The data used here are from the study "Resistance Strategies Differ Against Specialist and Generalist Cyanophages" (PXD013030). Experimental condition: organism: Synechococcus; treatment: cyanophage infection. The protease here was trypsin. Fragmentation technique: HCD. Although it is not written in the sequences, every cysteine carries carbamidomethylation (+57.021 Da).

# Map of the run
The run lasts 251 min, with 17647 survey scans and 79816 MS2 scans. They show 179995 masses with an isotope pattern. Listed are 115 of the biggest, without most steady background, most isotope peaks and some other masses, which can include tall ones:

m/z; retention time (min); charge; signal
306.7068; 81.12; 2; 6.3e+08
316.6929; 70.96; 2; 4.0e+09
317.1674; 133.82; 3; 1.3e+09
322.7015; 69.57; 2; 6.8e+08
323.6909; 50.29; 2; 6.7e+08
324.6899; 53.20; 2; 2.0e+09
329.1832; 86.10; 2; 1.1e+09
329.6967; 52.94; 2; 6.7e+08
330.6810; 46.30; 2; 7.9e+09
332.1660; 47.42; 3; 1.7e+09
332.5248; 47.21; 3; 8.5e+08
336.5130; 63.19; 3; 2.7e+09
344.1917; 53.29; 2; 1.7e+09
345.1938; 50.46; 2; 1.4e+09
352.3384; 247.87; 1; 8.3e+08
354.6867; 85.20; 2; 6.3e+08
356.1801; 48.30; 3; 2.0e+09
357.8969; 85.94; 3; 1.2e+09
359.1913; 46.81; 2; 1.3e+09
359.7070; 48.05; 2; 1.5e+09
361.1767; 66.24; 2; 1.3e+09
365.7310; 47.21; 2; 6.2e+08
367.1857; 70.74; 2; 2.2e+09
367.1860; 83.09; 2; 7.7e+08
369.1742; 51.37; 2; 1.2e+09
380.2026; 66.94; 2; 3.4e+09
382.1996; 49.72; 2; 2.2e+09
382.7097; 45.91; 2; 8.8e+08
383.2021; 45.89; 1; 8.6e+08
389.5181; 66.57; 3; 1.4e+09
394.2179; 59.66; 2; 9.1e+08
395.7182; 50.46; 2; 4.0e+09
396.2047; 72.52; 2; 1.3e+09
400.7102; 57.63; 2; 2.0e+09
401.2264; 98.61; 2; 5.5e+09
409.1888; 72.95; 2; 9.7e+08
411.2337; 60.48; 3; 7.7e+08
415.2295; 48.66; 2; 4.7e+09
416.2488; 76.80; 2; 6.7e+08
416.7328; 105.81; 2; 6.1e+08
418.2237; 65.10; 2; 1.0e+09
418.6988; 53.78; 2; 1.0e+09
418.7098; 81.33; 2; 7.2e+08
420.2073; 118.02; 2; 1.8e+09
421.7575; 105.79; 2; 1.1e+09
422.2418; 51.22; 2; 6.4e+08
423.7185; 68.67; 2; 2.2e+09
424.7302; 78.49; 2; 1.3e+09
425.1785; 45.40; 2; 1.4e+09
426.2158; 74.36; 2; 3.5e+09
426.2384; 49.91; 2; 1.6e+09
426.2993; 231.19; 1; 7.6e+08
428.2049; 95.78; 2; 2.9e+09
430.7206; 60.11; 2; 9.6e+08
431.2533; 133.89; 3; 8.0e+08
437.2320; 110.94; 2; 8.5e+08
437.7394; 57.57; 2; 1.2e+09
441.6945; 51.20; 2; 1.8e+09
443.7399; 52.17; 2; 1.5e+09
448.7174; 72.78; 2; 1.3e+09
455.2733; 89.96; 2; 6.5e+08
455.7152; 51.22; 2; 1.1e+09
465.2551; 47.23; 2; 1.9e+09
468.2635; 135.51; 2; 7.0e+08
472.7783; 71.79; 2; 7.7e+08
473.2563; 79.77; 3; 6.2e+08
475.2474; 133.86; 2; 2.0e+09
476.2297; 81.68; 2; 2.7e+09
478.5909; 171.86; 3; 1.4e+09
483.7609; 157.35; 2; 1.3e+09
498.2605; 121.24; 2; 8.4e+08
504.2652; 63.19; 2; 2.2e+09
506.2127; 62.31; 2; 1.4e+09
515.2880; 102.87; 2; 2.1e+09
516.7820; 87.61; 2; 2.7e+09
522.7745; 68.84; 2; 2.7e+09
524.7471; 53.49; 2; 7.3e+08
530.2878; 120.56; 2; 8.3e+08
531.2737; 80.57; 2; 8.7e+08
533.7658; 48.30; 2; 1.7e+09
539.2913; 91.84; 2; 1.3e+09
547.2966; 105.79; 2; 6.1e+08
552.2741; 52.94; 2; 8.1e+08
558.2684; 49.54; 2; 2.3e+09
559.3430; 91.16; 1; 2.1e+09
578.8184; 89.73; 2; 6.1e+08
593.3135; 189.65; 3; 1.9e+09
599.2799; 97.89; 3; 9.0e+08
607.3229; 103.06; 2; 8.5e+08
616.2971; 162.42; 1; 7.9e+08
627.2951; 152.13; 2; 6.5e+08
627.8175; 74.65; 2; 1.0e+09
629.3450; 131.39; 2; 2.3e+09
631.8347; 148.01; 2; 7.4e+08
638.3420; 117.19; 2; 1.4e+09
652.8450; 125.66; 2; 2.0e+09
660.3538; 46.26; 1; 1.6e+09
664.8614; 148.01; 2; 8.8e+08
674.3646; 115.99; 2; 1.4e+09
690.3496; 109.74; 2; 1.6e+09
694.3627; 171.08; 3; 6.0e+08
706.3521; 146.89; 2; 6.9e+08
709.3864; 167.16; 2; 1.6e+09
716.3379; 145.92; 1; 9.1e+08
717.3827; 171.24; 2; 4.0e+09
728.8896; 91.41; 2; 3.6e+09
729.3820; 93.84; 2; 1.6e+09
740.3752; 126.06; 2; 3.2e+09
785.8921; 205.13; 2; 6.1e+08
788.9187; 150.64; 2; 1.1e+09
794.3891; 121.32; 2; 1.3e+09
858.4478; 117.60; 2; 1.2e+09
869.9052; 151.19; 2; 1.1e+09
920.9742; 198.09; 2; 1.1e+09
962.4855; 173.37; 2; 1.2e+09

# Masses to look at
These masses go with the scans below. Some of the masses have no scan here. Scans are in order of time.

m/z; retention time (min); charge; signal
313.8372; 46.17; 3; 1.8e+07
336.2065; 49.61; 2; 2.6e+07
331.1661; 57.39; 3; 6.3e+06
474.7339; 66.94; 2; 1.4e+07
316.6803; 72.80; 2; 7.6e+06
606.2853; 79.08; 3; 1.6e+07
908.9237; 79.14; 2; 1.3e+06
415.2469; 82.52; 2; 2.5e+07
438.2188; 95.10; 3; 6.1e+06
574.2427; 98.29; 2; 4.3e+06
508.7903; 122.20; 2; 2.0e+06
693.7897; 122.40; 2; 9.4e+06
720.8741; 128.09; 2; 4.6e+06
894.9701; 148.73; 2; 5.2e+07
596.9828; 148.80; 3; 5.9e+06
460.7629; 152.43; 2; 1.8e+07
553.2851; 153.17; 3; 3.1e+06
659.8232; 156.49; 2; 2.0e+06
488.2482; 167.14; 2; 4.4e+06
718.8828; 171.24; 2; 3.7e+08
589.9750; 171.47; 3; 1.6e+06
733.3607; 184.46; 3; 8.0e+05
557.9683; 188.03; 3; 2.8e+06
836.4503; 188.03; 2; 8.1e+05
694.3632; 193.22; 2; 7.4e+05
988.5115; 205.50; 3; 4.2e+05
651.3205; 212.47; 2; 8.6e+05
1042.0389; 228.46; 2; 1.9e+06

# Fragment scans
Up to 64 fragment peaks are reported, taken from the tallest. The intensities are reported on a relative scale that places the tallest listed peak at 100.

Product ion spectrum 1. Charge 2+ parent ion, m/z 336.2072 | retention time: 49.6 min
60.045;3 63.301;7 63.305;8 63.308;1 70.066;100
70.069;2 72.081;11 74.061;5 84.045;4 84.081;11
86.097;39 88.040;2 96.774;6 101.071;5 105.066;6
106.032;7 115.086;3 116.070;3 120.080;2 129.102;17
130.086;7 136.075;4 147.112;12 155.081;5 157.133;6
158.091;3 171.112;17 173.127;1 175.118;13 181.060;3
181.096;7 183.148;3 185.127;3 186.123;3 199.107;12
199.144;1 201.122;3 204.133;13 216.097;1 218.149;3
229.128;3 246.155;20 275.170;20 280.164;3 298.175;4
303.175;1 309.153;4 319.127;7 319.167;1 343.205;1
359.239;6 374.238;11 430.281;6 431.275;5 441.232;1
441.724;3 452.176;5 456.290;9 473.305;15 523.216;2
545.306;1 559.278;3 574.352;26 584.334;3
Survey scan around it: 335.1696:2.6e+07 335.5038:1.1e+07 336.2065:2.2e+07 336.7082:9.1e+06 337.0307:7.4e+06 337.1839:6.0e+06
Fragment annotation: immonium P = 70.066 | y6 = 574.352 | y3 = 275.170 | a2 = 171.112 | y1-H2O = 129.102 | y5 = 473.305 | y2 = 204.133 | b2 = 199.107 | y1 = 147.112 | immonium K-NH3 = 84.081 | immonium V = 72.081 | y4 = 374.238 | y1-NH3 = 130.086 | b2-H2O = 181.096 | immonium T = 74.061 | b3 = 298.175 | y2-H2O = 186.123 | internal-TV = 201.122 | b3-H2O = 280.164 | internal-TV-CO = 173.127 | internal-VV = 199.144
Top candidate: PTVVAGK, 0.99

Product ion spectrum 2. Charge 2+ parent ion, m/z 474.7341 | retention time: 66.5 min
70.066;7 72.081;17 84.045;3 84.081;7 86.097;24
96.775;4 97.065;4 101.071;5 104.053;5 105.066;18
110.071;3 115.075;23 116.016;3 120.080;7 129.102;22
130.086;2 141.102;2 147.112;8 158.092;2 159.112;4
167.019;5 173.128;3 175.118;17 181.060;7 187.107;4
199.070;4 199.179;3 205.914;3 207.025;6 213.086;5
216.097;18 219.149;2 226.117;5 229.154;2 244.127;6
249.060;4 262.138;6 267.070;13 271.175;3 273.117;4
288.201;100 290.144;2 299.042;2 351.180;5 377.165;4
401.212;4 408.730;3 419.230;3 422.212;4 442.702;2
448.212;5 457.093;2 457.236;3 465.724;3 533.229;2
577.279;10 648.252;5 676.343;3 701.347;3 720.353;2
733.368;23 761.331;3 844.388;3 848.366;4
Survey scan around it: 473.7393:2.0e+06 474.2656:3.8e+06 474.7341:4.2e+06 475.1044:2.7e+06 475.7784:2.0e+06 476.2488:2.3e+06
Fragment annotation: immonium L/I = 86.097 | y7 = 733.368 | y1-H2O = 129.102 | b2 = 216.097 | immonium V = 72.081 | y5 = 577.279 | y1 = 147.112 | immonium K-NH3 = 84.081 | y2 = 262.138 | y2-H2O = 244.127 | immonium Q = 101.071 | y3 = 377.165 | b3 = 273.117 | y8-H2O++ = 422.212 | b2-NH3 = 199.070 | immonium Q-NH3 = 84.045 | y6 = 676.343 | prec-H2O++ = 465.724 | y1-NH3 = 130.086
Top candidate: SQGVSIDDK, 0.99

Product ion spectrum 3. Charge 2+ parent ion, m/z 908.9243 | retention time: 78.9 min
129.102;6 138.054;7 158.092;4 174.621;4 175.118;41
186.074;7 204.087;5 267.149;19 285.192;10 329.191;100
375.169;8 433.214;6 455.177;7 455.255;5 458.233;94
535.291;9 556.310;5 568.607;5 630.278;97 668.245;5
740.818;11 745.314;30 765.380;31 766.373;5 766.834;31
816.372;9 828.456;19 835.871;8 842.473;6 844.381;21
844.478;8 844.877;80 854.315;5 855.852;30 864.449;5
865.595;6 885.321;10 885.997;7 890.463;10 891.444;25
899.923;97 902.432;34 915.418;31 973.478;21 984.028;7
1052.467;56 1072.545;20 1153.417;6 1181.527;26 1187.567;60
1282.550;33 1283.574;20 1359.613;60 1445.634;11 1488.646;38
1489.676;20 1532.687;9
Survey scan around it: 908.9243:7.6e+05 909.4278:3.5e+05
Fragment annotation: y3 = 329.191 | y6 = 630.278 | prec-H2O++ = 899.923 | y4 = 458.233 | y16++ = 844.877 | b11 = 1187.567 | b13 = 1359.613 | y10 = 1052.467 | y1 = 175.118 | b14 = 1488.646 | b8 = 902.432 | y12 = 1282.550 | y14++ = 766.834 | y9 = 915.418 | b7 = 765.380 | y7 = 745.314 | y11 = 1181.527 | y8 = 844.381 | b9 = 973.478 | b10 = 1072.545 | y13 = 1445.634 | b3 = 285.192 | y14 = 1532.687 | y15++ = 816.372 | b5 = 535.291 | y16-H2O++ = 835.871 | y1-NH3 = 158.092
Top candidate: KGVSYTEHAVDGDEPGR, 0.99

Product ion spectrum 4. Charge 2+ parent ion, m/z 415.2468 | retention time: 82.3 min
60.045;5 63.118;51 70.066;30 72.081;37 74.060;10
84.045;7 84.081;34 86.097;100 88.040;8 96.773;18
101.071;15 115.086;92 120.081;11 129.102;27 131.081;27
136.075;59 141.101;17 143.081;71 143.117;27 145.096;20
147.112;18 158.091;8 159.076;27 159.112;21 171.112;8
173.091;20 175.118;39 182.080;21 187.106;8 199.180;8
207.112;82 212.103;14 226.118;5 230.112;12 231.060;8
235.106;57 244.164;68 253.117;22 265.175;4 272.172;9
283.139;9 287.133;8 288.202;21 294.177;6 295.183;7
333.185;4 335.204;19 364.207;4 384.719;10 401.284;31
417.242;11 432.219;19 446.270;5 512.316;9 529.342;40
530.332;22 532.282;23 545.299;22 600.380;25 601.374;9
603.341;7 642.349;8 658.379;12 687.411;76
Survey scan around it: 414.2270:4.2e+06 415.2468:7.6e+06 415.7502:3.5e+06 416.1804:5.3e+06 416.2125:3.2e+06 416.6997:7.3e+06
Fragment annotation: immonium L/I = 86.097 | a2 = 115.086 | y6 = 687.411 | b2 = 143.081 | y4 = 529.342 | y1 = 175.118 | y3 = 401.284 | y5 = 600.380 | y2 = 288.202 | y6-H2O++ = 335.204 | immonium Q = 101.071 | b3-H2O = 212.103 | b3 = 230.112 | y4-NH3 = 512.316 | b4-H2O = 283.139 | internal-SAQ = 287.133 | y1-NH3 = 158.091 | immonium Q-NH3 = 84.045 | immonium S = 60.045 | y4++ = 265.175
Top candidate: AASAQLLR, 0.99

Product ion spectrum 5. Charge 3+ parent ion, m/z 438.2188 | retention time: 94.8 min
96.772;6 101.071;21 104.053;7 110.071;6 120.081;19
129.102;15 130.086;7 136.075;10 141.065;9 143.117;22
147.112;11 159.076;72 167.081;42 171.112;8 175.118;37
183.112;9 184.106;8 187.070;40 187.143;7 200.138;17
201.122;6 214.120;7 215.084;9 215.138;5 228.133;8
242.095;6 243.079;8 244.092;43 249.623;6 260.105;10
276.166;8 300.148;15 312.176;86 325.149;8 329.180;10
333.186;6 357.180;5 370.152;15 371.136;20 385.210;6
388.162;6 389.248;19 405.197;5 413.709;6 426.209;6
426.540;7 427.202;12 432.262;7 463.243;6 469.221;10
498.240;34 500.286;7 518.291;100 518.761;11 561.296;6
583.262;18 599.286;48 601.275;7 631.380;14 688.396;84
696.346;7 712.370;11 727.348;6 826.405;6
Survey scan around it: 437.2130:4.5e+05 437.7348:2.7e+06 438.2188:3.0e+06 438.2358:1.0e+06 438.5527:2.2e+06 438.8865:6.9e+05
Fragment annotation: y2 = 312.176 | y5 = 599.286 | y1 = 175.118 | y4 = 498.240 | a1 = 101.071 | b3-NH3 = 371.136 | b5-H2O = 583.262 | y5++ = 300.148 | b3-H2O = 370.152 | y3 = 427.202 | y6 = 712.370 | y9-NH3++ = 518.761 | b4-H2O = 469.221 | internal-NLT = 329.180 | b2 = 260.105 | b2-NH3 = 243.079 | immonium M = 104.053 | b6-H2O = 696.346 | b5 = 601.275 | y4++ = 249.623 | y7++ = 413.709 | y7 = 826.405 | immonium H = 110.071 | b2-H2O = 242.095 | b3 = 388.162 | y8++ = 463.243 | y7-NH3++ = 405.197
Top candidate: QMQVNLTADHR, 0.99

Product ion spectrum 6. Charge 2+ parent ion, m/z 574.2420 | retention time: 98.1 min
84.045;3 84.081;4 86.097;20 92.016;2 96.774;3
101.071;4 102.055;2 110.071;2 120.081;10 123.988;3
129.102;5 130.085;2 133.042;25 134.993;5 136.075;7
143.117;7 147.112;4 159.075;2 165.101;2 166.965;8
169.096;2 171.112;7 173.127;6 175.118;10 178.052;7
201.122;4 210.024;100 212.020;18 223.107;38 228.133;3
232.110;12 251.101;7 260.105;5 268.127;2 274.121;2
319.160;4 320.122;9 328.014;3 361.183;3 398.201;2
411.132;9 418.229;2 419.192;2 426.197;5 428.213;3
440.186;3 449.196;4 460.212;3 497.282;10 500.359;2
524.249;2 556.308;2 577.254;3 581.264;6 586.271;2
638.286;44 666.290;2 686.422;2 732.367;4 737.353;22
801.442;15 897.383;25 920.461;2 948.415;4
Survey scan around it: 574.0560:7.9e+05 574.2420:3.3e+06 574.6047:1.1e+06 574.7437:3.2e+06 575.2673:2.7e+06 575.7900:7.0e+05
Fragment annotation: y6 = 638.286 | a2 = 223.107 | y8 = 897.383 | immonium C(cam) = 133.042 | y7 = 737.353 | y1 = 175.118 | b3 = 411.132 | b2 = 251.101 | immonium Y = 136.075 | y5 = 581.264 | y8++ = 449.196 | y3 = 361.183 | immonium E-H2O = 84.045 | y8-H2O++ = 440.186 | immonium E = 102.055 | y4 = 524.249
Top candidate: SYCVGGYGER, 0.99

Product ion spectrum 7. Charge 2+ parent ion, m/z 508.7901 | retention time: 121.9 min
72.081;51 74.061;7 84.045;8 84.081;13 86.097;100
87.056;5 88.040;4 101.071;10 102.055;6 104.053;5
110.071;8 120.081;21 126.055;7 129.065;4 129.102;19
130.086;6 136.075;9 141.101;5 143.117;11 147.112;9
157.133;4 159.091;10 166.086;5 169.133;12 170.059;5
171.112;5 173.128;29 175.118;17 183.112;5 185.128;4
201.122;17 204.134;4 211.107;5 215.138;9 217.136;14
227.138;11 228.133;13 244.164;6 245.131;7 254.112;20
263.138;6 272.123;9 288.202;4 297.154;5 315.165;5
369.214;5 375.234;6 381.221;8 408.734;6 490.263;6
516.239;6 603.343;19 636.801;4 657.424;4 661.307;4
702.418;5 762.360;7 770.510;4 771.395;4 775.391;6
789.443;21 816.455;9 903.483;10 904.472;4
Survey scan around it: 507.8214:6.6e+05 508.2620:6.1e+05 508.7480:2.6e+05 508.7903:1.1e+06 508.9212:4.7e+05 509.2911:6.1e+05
Fragment annotation: immonium L/I = 86.097 | immonium V = 72.081 | y7 = 789.443 | y5 = 603.343 | y1 = 175.118 | b2 = 228.133 | y8 = 903.483 | immonium T = 74.061 | y4 = 490.263 | y3 = 375.234 | b3-H2O = 297.154 | immonium N = 87.056 | b3 = 315.165 | y6 = 702.418 | b2-NH3 = 211.107 | immonium D = 88.040
Top candidate: INSVLDTVR, 0.99

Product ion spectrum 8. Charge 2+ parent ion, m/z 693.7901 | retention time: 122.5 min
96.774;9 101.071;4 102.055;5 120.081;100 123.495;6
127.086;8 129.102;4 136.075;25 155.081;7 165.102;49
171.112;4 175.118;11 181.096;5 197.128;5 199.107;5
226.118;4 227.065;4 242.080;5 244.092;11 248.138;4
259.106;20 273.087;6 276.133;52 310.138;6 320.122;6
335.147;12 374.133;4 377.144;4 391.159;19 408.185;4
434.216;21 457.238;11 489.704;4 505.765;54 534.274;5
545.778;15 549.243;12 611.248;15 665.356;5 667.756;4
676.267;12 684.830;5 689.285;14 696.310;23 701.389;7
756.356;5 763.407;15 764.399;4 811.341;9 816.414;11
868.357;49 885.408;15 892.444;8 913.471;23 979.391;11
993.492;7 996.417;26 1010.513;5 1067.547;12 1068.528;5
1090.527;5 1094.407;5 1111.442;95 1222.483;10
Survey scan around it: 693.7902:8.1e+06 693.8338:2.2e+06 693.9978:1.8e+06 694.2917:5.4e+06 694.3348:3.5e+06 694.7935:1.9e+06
Fragment annotation: immonium F = 120.081 | y9 = 1111.442 | b2 = 276.133 | y7 = 868.357 | y8 = 996.417 | y5 = 696.310 | y3 = 434.216 | b2-NH3 = 259.106 | b3 = 391.159 | y10-H2O++ = 611.248 | y4 = 549.243 | y2 = 335.147 | y8-NH3 = 979.391 | y1 = 175.118 | internal-QD = 244.092 | y10-NH3 = 1222.483 | y6 = 811.341 | internal-GDF = 320.122 | y9-NH3 = 1094.407 | b3-NH3 = 374.133 | a2 = 248.138 | immonium Q = 101.071 | y8-H2O++ = 489.704
Top candidate: FQDQGDFDVCR, 0.99

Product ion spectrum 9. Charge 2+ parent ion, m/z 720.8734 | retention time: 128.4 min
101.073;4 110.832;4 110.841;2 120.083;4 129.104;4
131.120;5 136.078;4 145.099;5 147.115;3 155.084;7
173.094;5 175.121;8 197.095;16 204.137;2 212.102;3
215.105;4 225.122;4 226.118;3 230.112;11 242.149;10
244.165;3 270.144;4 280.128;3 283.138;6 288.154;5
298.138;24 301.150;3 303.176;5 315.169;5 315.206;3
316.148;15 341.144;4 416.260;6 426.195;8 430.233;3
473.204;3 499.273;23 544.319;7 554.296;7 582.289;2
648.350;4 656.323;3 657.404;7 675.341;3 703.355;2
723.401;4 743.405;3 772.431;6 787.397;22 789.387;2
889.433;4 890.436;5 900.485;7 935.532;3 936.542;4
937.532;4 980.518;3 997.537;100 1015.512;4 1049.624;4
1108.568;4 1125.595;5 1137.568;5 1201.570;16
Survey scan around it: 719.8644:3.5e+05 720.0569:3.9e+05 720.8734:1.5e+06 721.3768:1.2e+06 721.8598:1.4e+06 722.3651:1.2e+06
Fragment annotation: y8 = 997.537 | b3-H2O = 298.138 | y8++ = 499.273 | b2-H2O = 197.095 | b3 = 316.148 | internal-TQ = 230.112 | b4-H2O = 426.195 | y1 = 175.121 | y4 = 544.319 | y7 = 900.485 | y5 = 657.404 | y9-H2O++ = 554.296 | y6 = 772.431 | y3 = 416.260 | internal-ATQ-H2O = 283.138 | a3 = 288.154 | y2 = 303.176 | y9 = 1125.595 | b2 = 215.105 | y9-NH3 = 1108.568 | internal-PQD = 341.144 | internal-QP = 226.118 | internal-ATQ = 301.150 | internal-TQ-H2O = 212.102 | y8-NH3 = 980.518 | internal-PQDLQ = 582.289
Top candidate: (ac)-TATQPQDLQLQR, 0.99
Probable second peptide in the scan: LQGEDIPLM(ox)DPAK/2 at m/z 721.86, with b2 = 242.149 | b6 = 656.323 | y7 = 787.397 | y9 = 1015.512 | y11 = 1201.570

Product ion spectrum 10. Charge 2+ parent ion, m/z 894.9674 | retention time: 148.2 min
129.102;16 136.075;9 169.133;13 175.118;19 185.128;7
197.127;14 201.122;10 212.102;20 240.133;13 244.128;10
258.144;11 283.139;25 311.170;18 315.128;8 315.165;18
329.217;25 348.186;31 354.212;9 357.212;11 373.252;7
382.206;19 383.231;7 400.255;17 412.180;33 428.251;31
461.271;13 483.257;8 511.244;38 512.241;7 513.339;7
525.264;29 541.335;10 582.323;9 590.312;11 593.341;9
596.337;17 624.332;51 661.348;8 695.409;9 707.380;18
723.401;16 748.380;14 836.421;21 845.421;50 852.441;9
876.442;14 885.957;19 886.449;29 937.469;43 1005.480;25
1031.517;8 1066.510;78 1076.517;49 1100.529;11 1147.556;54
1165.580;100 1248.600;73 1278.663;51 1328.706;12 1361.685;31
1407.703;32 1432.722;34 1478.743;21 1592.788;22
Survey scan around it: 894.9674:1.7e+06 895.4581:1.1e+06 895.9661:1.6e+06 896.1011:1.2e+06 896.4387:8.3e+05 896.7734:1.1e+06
Fragment annotation: y10 = 1165.580 | y9 = 1066.510 | y11 = 1278.663 | b6 = 624.332 | y15++ = 845.421 | y8 = 937.469 | b5 = 511.244 | internal-PNAE = 412.180 | y12 = 1407.703 | prec-NH3++ = 886.449 | internal-PNAEI = 525.264 | internal-PNA = 283.139 | y14 = 1592.788 | y7 = 836.421 | y13 = 1478.743 | internal-PN = 212.102 | b4 = 382.206 | y1 = 175.118 | prec-H2O++ = 885.957 | b3 = 311.170 | y6 = 707.380 | a6 = 596.337 | b7 = 723.401 | b2 = 197.127 | a2 = 169.133 | a7 = 695.409 | b8 = 852.441 | a4 = 354.212 | immonium Y = 136.075 | y5 = 593.341 | a5 = 483.257 | internal-NAE = 315.128 | y3 = 373.252
Top candidate: VPNAEIVETENGYVVR, 0.90

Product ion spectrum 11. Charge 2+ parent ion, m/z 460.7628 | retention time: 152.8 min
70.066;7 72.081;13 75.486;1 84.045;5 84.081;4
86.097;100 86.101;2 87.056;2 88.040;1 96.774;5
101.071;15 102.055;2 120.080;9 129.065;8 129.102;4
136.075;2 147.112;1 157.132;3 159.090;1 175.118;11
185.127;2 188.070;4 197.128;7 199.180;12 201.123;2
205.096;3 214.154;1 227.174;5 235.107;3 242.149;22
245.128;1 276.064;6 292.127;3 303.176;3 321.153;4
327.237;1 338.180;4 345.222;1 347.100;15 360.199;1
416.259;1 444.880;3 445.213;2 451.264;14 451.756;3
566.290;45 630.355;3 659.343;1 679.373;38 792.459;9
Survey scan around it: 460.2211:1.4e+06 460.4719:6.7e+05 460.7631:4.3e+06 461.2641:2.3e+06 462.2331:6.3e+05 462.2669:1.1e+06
Fragment annotation: immonium L/I = 86.097 | y4 = 566.290 | y5 = 679.373 | b3 = 242.149 | y3 = 451.264 | y1 = 175.118 | y2 = 338.180 | y2-NH3 = 321.153 | a2 = 157.132 | prec-H2O++ = 451.756 | immonium Y = 136.075 | b2 = 185.127 | a3 = 214.154 | immonium D = 88.040
Top candidate: AIGLDIYR, 0.98

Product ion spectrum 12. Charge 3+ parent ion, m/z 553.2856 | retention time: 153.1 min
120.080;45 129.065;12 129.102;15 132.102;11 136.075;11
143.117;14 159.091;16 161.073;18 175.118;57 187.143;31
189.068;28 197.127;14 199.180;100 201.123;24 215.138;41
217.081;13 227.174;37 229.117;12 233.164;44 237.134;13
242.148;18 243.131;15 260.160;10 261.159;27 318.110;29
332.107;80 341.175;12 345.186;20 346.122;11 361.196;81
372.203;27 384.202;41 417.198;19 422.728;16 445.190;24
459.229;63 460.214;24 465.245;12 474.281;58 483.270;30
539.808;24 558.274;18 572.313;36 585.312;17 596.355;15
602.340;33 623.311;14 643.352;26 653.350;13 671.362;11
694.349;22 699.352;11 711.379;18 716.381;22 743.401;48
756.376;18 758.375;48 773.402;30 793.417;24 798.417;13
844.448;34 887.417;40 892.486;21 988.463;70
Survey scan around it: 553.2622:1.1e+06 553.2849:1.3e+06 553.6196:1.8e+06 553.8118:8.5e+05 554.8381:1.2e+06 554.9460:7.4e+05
Fragment annotation: y2 = 361.196 | y3 = 474.281 | y1 = 175.118 | immonium F = 120.080 | b3 = 384.202 | y4 = 602.340 | b4 = 483.270 | y6 = 773.402 | y5 = 716.381 | y6-NH3 = 756.376 | b6 = 711.379 | y4-NH3 = 585.312 | immonium W = 159.091 | b5 = 596.355 | b7 = 798.417 | internal-HVID = 465.245 | y5-NH3 = 699.352
Top candidate: FVHVIDSSGNQLWR, 0.99

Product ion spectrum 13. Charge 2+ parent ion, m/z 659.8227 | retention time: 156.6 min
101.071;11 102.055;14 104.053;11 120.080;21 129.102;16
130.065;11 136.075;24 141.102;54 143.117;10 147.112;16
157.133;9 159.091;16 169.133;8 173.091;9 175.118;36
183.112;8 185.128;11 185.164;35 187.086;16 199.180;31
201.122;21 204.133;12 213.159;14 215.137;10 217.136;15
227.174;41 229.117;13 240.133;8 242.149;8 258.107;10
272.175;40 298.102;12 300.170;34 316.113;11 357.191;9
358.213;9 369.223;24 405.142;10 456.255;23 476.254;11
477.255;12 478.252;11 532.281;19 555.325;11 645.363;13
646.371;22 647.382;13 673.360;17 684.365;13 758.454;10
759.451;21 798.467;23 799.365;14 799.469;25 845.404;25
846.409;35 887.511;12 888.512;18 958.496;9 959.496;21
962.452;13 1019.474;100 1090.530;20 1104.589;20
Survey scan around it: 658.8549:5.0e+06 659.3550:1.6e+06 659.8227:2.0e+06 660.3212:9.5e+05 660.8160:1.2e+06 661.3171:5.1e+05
Fragment annotation: y9 = 1019.474 | y1 = 175.118 | b2 = 300.170 | immonium Y = 136.075 | y3 = 369.223 | y4 = 456.255 | immonium W = 159.091 | immonium E = 102.055 | y6 = 684.365 | y8 = 962.452 | y5 = 555.325 | b3 = 357.191
Top candidate: LWGYDEVSPPR, 0.99

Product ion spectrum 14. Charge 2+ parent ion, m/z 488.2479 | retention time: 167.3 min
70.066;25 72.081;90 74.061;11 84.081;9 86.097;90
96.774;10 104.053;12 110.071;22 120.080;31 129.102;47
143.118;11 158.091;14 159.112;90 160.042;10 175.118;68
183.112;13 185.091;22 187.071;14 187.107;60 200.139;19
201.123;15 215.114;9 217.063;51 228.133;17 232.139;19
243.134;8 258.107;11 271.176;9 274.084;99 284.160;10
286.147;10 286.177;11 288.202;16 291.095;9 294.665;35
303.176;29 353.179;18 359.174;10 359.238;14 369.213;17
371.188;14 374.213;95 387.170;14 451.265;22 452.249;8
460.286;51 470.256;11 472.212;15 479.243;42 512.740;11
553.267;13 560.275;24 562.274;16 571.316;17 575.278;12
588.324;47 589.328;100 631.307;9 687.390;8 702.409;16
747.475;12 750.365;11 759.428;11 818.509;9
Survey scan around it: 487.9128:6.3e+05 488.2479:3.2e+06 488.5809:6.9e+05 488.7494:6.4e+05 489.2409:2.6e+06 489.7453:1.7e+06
Fragment annotation: y5 = 589.328 | b3 = 274.084 | immonium L/I = 86.097 | y1 = 175.118 | y4 = 460.286 | b2 = 217.063 | prec-H2O++ = 479.243 | y5-H2O = 571.316 | internal-GGL = 228.133 | y2 = 288.202 | y6 = 702.409 | b4 = 387.170 | y3 = 359.238 | y1-NH3 = 158.091 | immonium M = 104.053 | immonium T = 74.061 | internal-TAI = 286.177 | y7 = 759.428 | a4 = 359.174 | b1 = 160.042 | y2-NH3 = 271.176
Top candidate: (fo)-MGGLETAIR, 0.90

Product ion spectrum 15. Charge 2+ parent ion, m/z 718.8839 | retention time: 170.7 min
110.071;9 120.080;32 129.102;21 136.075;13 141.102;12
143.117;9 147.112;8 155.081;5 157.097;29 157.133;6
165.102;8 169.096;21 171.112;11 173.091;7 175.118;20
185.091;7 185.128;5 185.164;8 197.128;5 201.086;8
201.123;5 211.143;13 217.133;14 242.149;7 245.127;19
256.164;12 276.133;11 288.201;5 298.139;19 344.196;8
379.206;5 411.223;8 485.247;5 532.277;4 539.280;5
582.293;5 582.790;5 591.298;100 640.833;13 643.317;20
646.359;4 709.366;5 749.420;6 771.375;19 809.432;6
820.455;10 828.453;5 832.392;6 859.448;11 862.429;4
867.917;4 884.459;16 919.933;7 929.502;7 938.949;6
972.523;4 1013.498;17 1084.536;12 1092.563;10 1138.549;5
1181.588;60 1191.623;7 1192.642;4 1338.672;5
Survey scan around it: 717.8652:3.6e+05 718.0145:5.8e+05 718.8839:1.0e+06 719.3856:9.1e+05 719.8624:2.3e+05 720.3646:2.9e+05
Fragment annotation: y10++ = 591.298 | y10 = 1181.588 | immonium F = 120.080 | b2 = 157.097 | internal-PA = 169.096 | a2 = 129.102 | y5 = 643.317 | y1 = 175.118 | y6 = 771.375 | internal-PAE = 298.139 | y8 = 1013.498 | y7 = 884.459 | y11++ = 640.833 | immonium Y = 136.075 | internal-PA-CO = 141.102 | y9 = 1084.536 | b3 = 256.164 | internal-PAEL = 411.223 | internal-AE = 201.086 | internal-LQ = 242.149 | internal-AE-CO = 173.091 | y10-NH3++ = 582.790 | internal-VP = 197.128 | y10-H2O++ = 582.293 | y3 = 485.247 | internal-PAELQ = 539.280
Top candidate: GVVPAELQGTFYR, 0.90

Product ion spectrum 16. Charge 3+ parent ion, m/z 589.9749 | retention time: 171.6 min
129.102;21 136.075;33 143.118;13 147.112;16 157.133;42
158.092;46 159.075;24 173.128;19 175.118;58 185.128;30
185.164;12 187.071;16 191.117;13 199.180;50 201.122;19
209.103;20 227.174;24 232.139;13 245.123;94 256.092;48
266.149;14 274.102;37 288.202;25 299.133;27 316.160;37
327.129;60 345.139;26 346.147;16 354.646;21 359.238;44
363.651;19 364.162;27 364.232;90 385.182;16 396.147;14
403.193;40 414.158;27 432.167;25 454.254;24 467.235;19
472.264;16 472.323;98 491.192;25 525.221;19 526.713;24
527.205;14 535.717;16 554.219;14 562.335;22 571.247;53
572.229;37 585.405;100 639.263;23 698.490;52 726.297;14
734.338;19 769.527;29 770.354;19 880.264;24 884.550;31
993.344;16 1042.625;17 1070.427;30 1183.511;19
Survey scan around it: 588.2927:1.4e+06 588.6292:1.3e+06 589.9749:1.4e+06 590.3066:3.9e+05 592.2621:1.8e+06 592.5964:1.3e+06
Fragment annotation: y5 = 585.405 | y4 = 472.323 | y1 = 175.118 | y6 = 698.490 | internal-GTD-H2O = 256.092 | y1-NH3 = 158.092 | y3 = 359.238 | internal-GTD = 274.102 | y8 = 884.550 | b11 = 1070.427 | y7 = 769.527 | internal-GTDA = 345.139 | b10-H2O++ = 491.192 | y2 = 288.202 | b11-H2O++ = 526.713 | b6 = 639.263 | b7-H2O++ = 354.646 | b2 = 209.103 | b12 = 1183.511 | b5 = 525.221 | b7++ = 363.651 | y10 = 1042.625 | b11++ = 535.717 | b7 = 726.297 | b11-NH3++ = 527.205
Top candidate: HAVGCNSGTDALILALR, 0.99

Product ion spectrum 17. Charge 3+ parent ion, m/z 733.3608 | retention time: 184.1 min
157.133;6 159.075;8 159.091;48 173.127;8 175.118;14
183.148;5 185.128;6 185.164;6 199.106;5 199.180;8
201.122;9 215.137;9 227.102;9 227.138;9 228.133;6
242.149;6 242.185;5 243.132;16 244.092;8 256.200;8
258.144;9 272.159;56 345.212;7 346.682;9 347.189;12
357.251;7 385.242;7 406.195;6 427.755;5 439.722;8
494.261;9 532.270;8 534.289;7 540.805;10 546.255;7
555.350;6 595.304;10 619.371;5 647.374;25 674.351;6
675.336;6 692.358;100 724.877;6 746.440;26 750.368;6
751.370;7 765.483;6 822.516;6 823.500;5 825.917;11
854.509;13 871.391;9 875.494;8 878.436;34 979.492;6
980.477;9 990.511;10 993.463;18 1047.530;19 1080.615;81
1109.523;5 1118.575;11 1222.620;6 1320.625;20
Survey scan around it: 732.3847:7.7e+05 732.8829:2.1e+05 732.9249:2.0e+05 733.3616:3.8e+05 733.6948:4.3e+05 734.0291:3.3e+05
Fragment annotation: y6 = 692.358 | immonium W = 159.091 | y7 = 878.436 | b6 = 746.440 | b5 = 647.374 | b12 = 1320.625 | b9 = 1047.530 | y8 = 993.463 | internal-IE = 243.132 | y3 = 347.189 | b10 = 1118.575 | y5 = 595.304 | b8 = 990.511 | y6++ = 346.682 | y4 = 494.261 | internal-IE-CO = 215.137 | y2-H2O = 258.144 | internal-AS = 159.075 | internal-DGA = 244.092 | y7++ = 439.722 | b4 = 534.289 | internal-PTFAE = 546.255 | internal-IEY = 406.195 | y6-NH3 = 675.336 | y6-H2O = 674.351 | b2 = 242.185 | internal-PT = 199.106
Top candidate: KIEYIVEDGASDWPTFAEK, 0.99

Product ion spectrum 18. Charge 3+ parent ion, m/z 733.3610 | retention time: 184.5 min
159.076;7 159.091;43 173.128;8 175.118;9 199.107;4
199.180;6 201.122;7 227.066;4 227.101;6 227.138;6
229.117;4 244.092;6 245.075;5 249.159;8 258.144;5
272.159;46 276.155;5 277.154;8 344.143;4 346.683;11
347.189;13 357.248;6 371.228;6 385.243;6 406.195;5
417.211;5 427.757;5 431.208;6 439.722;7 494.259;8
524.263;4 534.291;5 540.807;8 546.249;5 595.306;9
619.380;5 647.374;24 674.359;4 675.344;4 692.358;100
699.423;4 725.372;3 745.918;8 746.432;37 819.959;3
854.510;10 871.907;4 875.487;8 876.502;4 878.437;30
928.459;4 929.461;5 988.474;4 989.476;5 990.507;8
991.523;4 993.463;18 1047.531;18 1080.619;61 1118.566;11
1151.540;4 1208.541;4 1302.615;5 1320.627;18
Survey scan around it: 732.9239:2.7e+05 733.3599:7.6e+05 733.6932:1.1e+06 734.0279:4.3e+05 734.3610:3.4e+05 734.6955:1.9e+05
Same precursor as scan 17 and at about the same time. Shared peaks include scan 17's y3, y4, y5, y6, y6++, y7, y7++ and y8.
Fragment annotation: y6 = 692.358 | immonium W = 159.091 | b6 = 746.432 | y7 = 878.437 | b5 = 647.374 | y8 = 993.463 | b12 = 1320.627 | b9 = 1047.531 | y3 = 347.189 | b10 = 1118.566 | y6++ = 346.683 | y5 = 595.306 | y4 = 494.259 | b7 = 875.487 | internal-YI-CO = 249.159 | internal-YI = 277.154 | b8 = 990.507 | internal-VE-CO = 201.122 | y7++ = 439.722 | internal-AS = 159.076 | b3 = 371.228 | y7-NH3++ = 431.208 | internal-DGA = 244.092 | a5 = 619.380 | y2-H2O = 258.144 | internal-IEY = 406.195 | b4 = 534.291 | internal-PTFA = 417.211 | b12-H2O = 1302.615 | y2 = 276.155 | internal-ED = 245.075 | b9++ = 524.263 | y10 = 1151.540 | internal-VED = 344.143 | internal-PT = 199.107 | internal-VE = 229.117 | y11 = 1208.541 | internal-ED-H2O = 227.066
Top candidate: KIEYIVEDGASDWPTFAEK, 0.99

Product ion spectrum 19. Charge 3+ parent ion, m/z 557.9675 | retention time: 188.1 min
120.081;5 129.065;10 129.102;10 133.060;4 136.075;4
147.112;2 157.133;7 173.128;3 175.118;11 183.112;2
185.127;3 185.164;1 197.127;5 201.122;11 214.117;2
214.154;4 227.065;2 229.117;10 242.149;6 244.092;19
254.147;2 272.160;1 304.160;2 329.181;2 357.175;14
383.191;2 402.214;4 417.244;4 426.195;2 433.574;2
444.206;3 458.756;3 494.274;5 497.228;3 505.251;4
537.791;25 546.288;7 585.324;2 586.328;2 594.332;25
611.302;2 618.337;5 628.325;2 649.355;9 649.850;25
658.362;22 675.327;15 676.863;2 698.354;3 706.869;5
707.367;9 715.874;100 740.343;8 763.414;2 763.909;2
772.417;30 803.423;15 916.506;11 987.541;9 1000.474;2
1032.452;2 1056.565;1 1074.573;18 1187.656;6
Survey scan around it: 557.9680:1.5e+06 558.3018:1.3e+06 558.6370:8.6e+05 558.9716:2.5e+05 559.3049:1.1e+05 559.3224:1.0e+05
Fragment annotation: y12++ = 715.874 | y13++ = 772.417 | y10++ = 594.332 | y9++ = 537.791 | y11-NH3++ = 649.850 | y11++ = 658.362 | internal-DQ = 244.092 | y9 = 1074.573 | y5 = 675.327 | y6 = 803.423 | b4 = 357.175 | y1 = 175.118 | y7 = 916.506 | internal-LS = 201.122 | b2 = 129.065 | internal-ID = 229.117 | y12-NH3++ = 707.367 | y11-H2O++ = 649.355 | y8 = 987.541 | internal-AI-CO = 157.133 | y4 = 546.288 | y10 = 1187.656 | b3 = 242.149 | y8++ = 494.274 | y12-H2O++ = 706.869 | y6++ = 402.214 | y3 = 417.244 | a3 = 214.154 | y7++ = 458.756 | internal-AI = 185.127 | internal-LS-CO = 173.128 | internal-DQLS = 444.206 | y13-NH3++ = 763.909 | b12++ = 628.325 | y13-H2O++ = 763.414 | y2 = 304.160 | internal-LS-H2O = 183.112 | a4 = 329.181 | y10-H2O++ = 585.324 | internal-LSA-H2O = 254.147 | y9-H2O = 1056.565 | internal-LSA = 272.160
Top candidate: GAIDQLSALKEEIER, 0.99

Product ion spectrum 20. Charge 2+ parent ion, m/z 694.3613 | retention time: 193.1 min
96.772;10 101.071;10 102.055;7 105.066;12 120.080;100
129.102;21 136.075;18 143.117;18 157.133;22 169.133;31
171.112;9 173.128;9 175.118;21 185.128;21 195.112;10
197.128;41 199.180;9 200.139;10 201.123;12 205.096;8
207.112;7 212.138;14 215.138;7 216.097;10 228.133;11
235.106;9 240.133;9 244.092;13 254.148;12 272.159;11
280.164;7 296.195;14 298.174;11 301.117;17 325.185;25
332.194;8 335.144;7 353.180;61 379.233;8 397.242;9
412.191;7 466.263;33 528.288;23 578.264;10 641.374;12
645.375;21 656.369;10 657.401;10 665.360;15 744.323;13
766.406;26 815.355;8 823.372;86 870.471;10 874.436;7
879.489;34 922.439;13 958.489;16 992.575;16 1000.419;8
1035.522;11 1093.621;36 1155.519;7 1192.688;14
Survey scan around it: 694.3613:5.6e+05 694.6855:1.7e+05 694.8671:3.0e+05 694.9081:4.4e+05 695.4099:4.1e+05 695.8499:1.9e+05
Fragment annotation: y6 = 823.372 | b4 = 353.180 | b5 = 466.263 | a4 = 325.185 | y1 = 175.118 | immonium Y = 136.075 | y7 = 922.439 | y8 = 1035.522 | immonium Q = 101.071 | y6++ = 412.191 | immonium E = 102.055 | y2 = 335.144
Top candidate: (pyro)-QAAVLVPYVECR, 0.85

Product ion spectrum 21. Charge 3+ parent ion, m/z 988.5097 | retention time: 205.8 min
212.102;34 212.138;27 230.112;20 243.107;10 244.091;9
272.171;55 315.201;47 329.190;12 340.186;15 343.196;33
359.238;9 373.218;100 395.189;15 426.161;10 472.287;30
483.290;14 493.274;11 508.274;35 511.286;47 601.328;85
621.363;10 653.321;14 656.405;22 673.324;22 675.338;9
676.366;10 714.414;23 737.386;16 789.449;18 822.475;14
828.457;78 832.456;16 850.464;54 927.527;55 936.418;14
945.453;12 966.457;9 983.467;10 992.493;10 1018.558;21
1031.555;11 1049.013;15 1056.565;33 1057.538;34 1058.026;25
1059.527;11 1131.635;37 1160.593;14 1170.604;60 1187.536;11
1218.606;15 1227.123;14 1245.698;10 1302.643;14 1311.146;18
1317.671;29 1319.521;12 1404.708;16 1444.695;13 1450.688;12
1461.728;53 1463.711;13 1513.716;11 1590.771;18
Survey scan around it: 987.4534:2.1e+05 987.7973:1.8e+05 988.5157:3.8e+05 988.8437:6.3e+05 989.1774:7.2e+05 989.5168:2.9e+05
Fragment annotation: y3 = 373.218 | y5 = 601.328 | y7 = 828.457 | y10 = 1170.604 | y2 = 272.171 | y8 = 927.527 | b9 = 850.464 | y13 = 1461.728 | b6 = 511.286 | a4 = 315.201 | b12 = 1131.635 | internal-PAPEL = 508.274 | y19++ = 1057.538 | b3-H2O = 212.102 | y9 = 1056.565 | b4 = 343.196 | y4 = 472.287 | y11 = 1317.671 | y6 = 714.414 | b11 = 1018.558 | b3 = 230.112 | y14 = 1590.771 | y24++ = 1311.146 | b8 = 737.386 | b9-H2O = 832.456 | y12 = 1404.708 | internal-PEL = 340.186 | y19-NH3++ = 1049.013 | internal-PAPE = 395.189 | y22-NH3++ = 1218.606 | y24-NH3++ = 1302.643 | y22++ = 1227.123 | a9 = 822.475 | a6 = 483.290 | internal-PAINQE = 653.321 | y13-NH3 = 1444.695 | b6-H2O = 493.274 | internal-PELPAI = 621.363 | internal-NQ = 243.107 | internal-NE = 244.091
Top candidate: ATGLPAPELPAINQEGSFNEVNIEVTPR, 0.99

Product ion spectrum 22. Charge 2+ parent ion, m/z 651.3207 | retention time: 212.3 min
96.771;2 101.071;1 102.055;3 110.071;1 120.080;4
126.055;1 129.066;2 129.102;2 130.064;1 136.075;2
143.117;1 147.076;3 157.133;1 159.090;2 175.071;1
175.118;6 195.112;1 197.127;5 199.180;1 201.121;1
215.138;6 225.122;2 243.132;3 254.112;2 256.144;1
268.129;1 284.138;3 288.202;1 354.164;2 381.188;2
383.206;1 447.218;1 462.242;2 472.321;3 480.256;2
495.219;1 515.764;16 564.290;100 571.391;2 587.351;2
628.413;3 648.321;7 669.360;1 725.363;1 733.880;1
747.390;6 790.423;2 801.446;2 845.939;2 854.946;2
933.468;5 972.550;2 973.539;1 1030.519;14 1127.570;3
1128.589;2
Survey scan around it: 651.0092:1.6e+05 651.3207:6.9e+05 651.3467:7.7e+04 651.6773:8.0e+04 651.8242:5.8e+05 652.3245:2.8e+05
Fragment annotation: y8++ = 564.290 | y7++ = 515.764 | y7 = 1030.519 | y4 = 648.321 | y5 = 747.390 | y1 = 175.118 | y6 = 933.468 | y8 = 1127.570 | a2 = 147.076 | internal-PW = 284.138 | b3-H2O = 254.112 | immonium W = 159.090 | internal-PPW = 381.188 | y3 = 462.242 | internal-PPWV = 480.256 | b2 = 175.071 | internal-PW-CO = 256.144 | internal-PWV = 383.206 | internal-PP = 195.112
Top candidate: SSPPWVWTWR, 0.99

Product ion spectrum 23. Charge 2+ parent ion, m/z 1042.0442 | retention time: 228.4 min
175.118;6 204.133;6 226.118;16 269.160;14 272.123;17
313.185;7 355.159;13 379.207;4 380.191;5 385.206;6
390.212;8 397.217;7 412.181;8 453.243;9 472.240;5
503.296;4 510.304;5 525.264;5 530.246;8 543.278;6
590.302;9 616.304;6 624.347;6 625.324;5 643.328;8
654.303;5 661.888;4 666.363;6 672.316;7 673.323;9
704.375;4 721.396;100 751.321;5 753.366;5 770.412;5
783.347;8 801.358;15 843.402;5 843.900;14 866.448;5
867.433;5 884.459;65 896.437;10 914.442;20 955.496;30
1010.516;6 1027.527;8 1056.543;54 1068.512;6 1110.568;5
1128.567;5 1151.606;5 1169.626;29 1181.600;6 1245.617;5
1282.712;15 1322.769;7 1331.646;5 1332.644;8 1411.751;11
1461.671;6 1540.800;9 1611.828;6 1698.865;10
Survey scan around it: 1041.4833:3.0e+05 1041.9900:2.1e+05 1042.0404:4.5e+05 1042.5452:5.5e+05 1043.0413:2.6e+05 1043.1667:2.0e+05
Fragment annotation: y6 = 721.396 | y7 = 884.459 | y9 = 1056.543 | y8 = 955.496 | y10 = 1169.626 | b9 = 914.442 | b3 = 272.123 | b8 = 801.358 | y11 = 1282.712 | y2 = 269.160 | y12 = 1411.751 | b9-H2O = 896.437 | y15 = 1698.865 | y13 = 1540.800 | internal-PNLQH = 590.302 | internal-PNLQ = 453.243 | b10 = 1027.527 | b8-H2O = 783.347 | y3 = 397.217 | b7 = 672.316 | y14 = 1611.828 | b12-H2O = 1181.600 | y5 = 624.347 | b4 = 385.206 | b6 = 543.278 | b7-H2O = 654.303 | b6-H2O = 525.264 | b11-H2O = 1110.568 | y4 = 510.304 | b5 = 472.240 | y3-NH3 = 380.191 | y7-NH3 = 867.433 | b11 = 1128.567 | y10-H2O = 1151.606 | y6-NH3 = 704.375 | y3-H2O = 379.207
Top candidate: GDVLSAEELLTAYPNLQHL, 0.90

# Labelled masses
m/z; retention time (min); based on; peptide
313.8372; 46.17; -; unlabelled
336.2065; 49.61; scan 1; PTVVAGK
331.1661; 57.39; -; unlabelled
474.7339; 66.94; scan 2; SQGVSIDDK
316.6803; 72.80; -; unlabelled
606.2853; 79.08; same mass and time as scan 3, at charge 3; KGVSYTEHAVDGDEPGR
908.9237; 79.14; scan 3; KGVSYTEHAVDGDEPGR
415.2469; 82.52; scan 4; AASAQLLR
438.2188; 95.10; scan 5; QMQVNLTADHR
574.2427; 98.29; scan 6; SYCVGGYGER
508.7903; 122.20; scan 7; INSVLDTVR
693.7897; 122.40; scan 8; FQDQGDFDVCR
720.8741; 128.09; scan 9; (ac)-TATQPQDLQLQR
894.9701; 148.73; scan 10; VPNAEIVETENGYVVR
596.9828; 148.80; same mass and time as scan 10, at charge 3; VPNAEIVETENGYVVR
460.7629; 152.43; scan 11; AIGLDIYR
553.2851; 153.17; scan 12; FVHVIDSSGNQLWR
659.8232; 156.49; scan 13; LWGYDEVSPPR
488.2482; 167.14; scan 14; (fo)-MGGLETAIR
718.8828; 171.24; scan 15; GVVPAELQGTFYR
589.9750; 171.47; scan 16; HAVGCNSGTDALILALR
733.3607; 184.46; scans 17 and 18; KIEYIVEDGASDWPTFAEK
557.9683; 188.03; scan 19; GAIDQLSALKEEIER
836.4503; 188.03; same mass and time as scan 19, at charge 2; GAIDQLSALKEEIER
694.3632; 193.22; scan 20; (pyro)-QAAVLVPYVECR
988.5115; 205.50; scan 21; ATGLPAPELPAINQEGSFNEVNIEVTPR
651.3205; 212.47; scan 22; SSPPWVWTWR
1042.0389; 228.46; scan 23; GDVLSAEELLTAYPNLQHL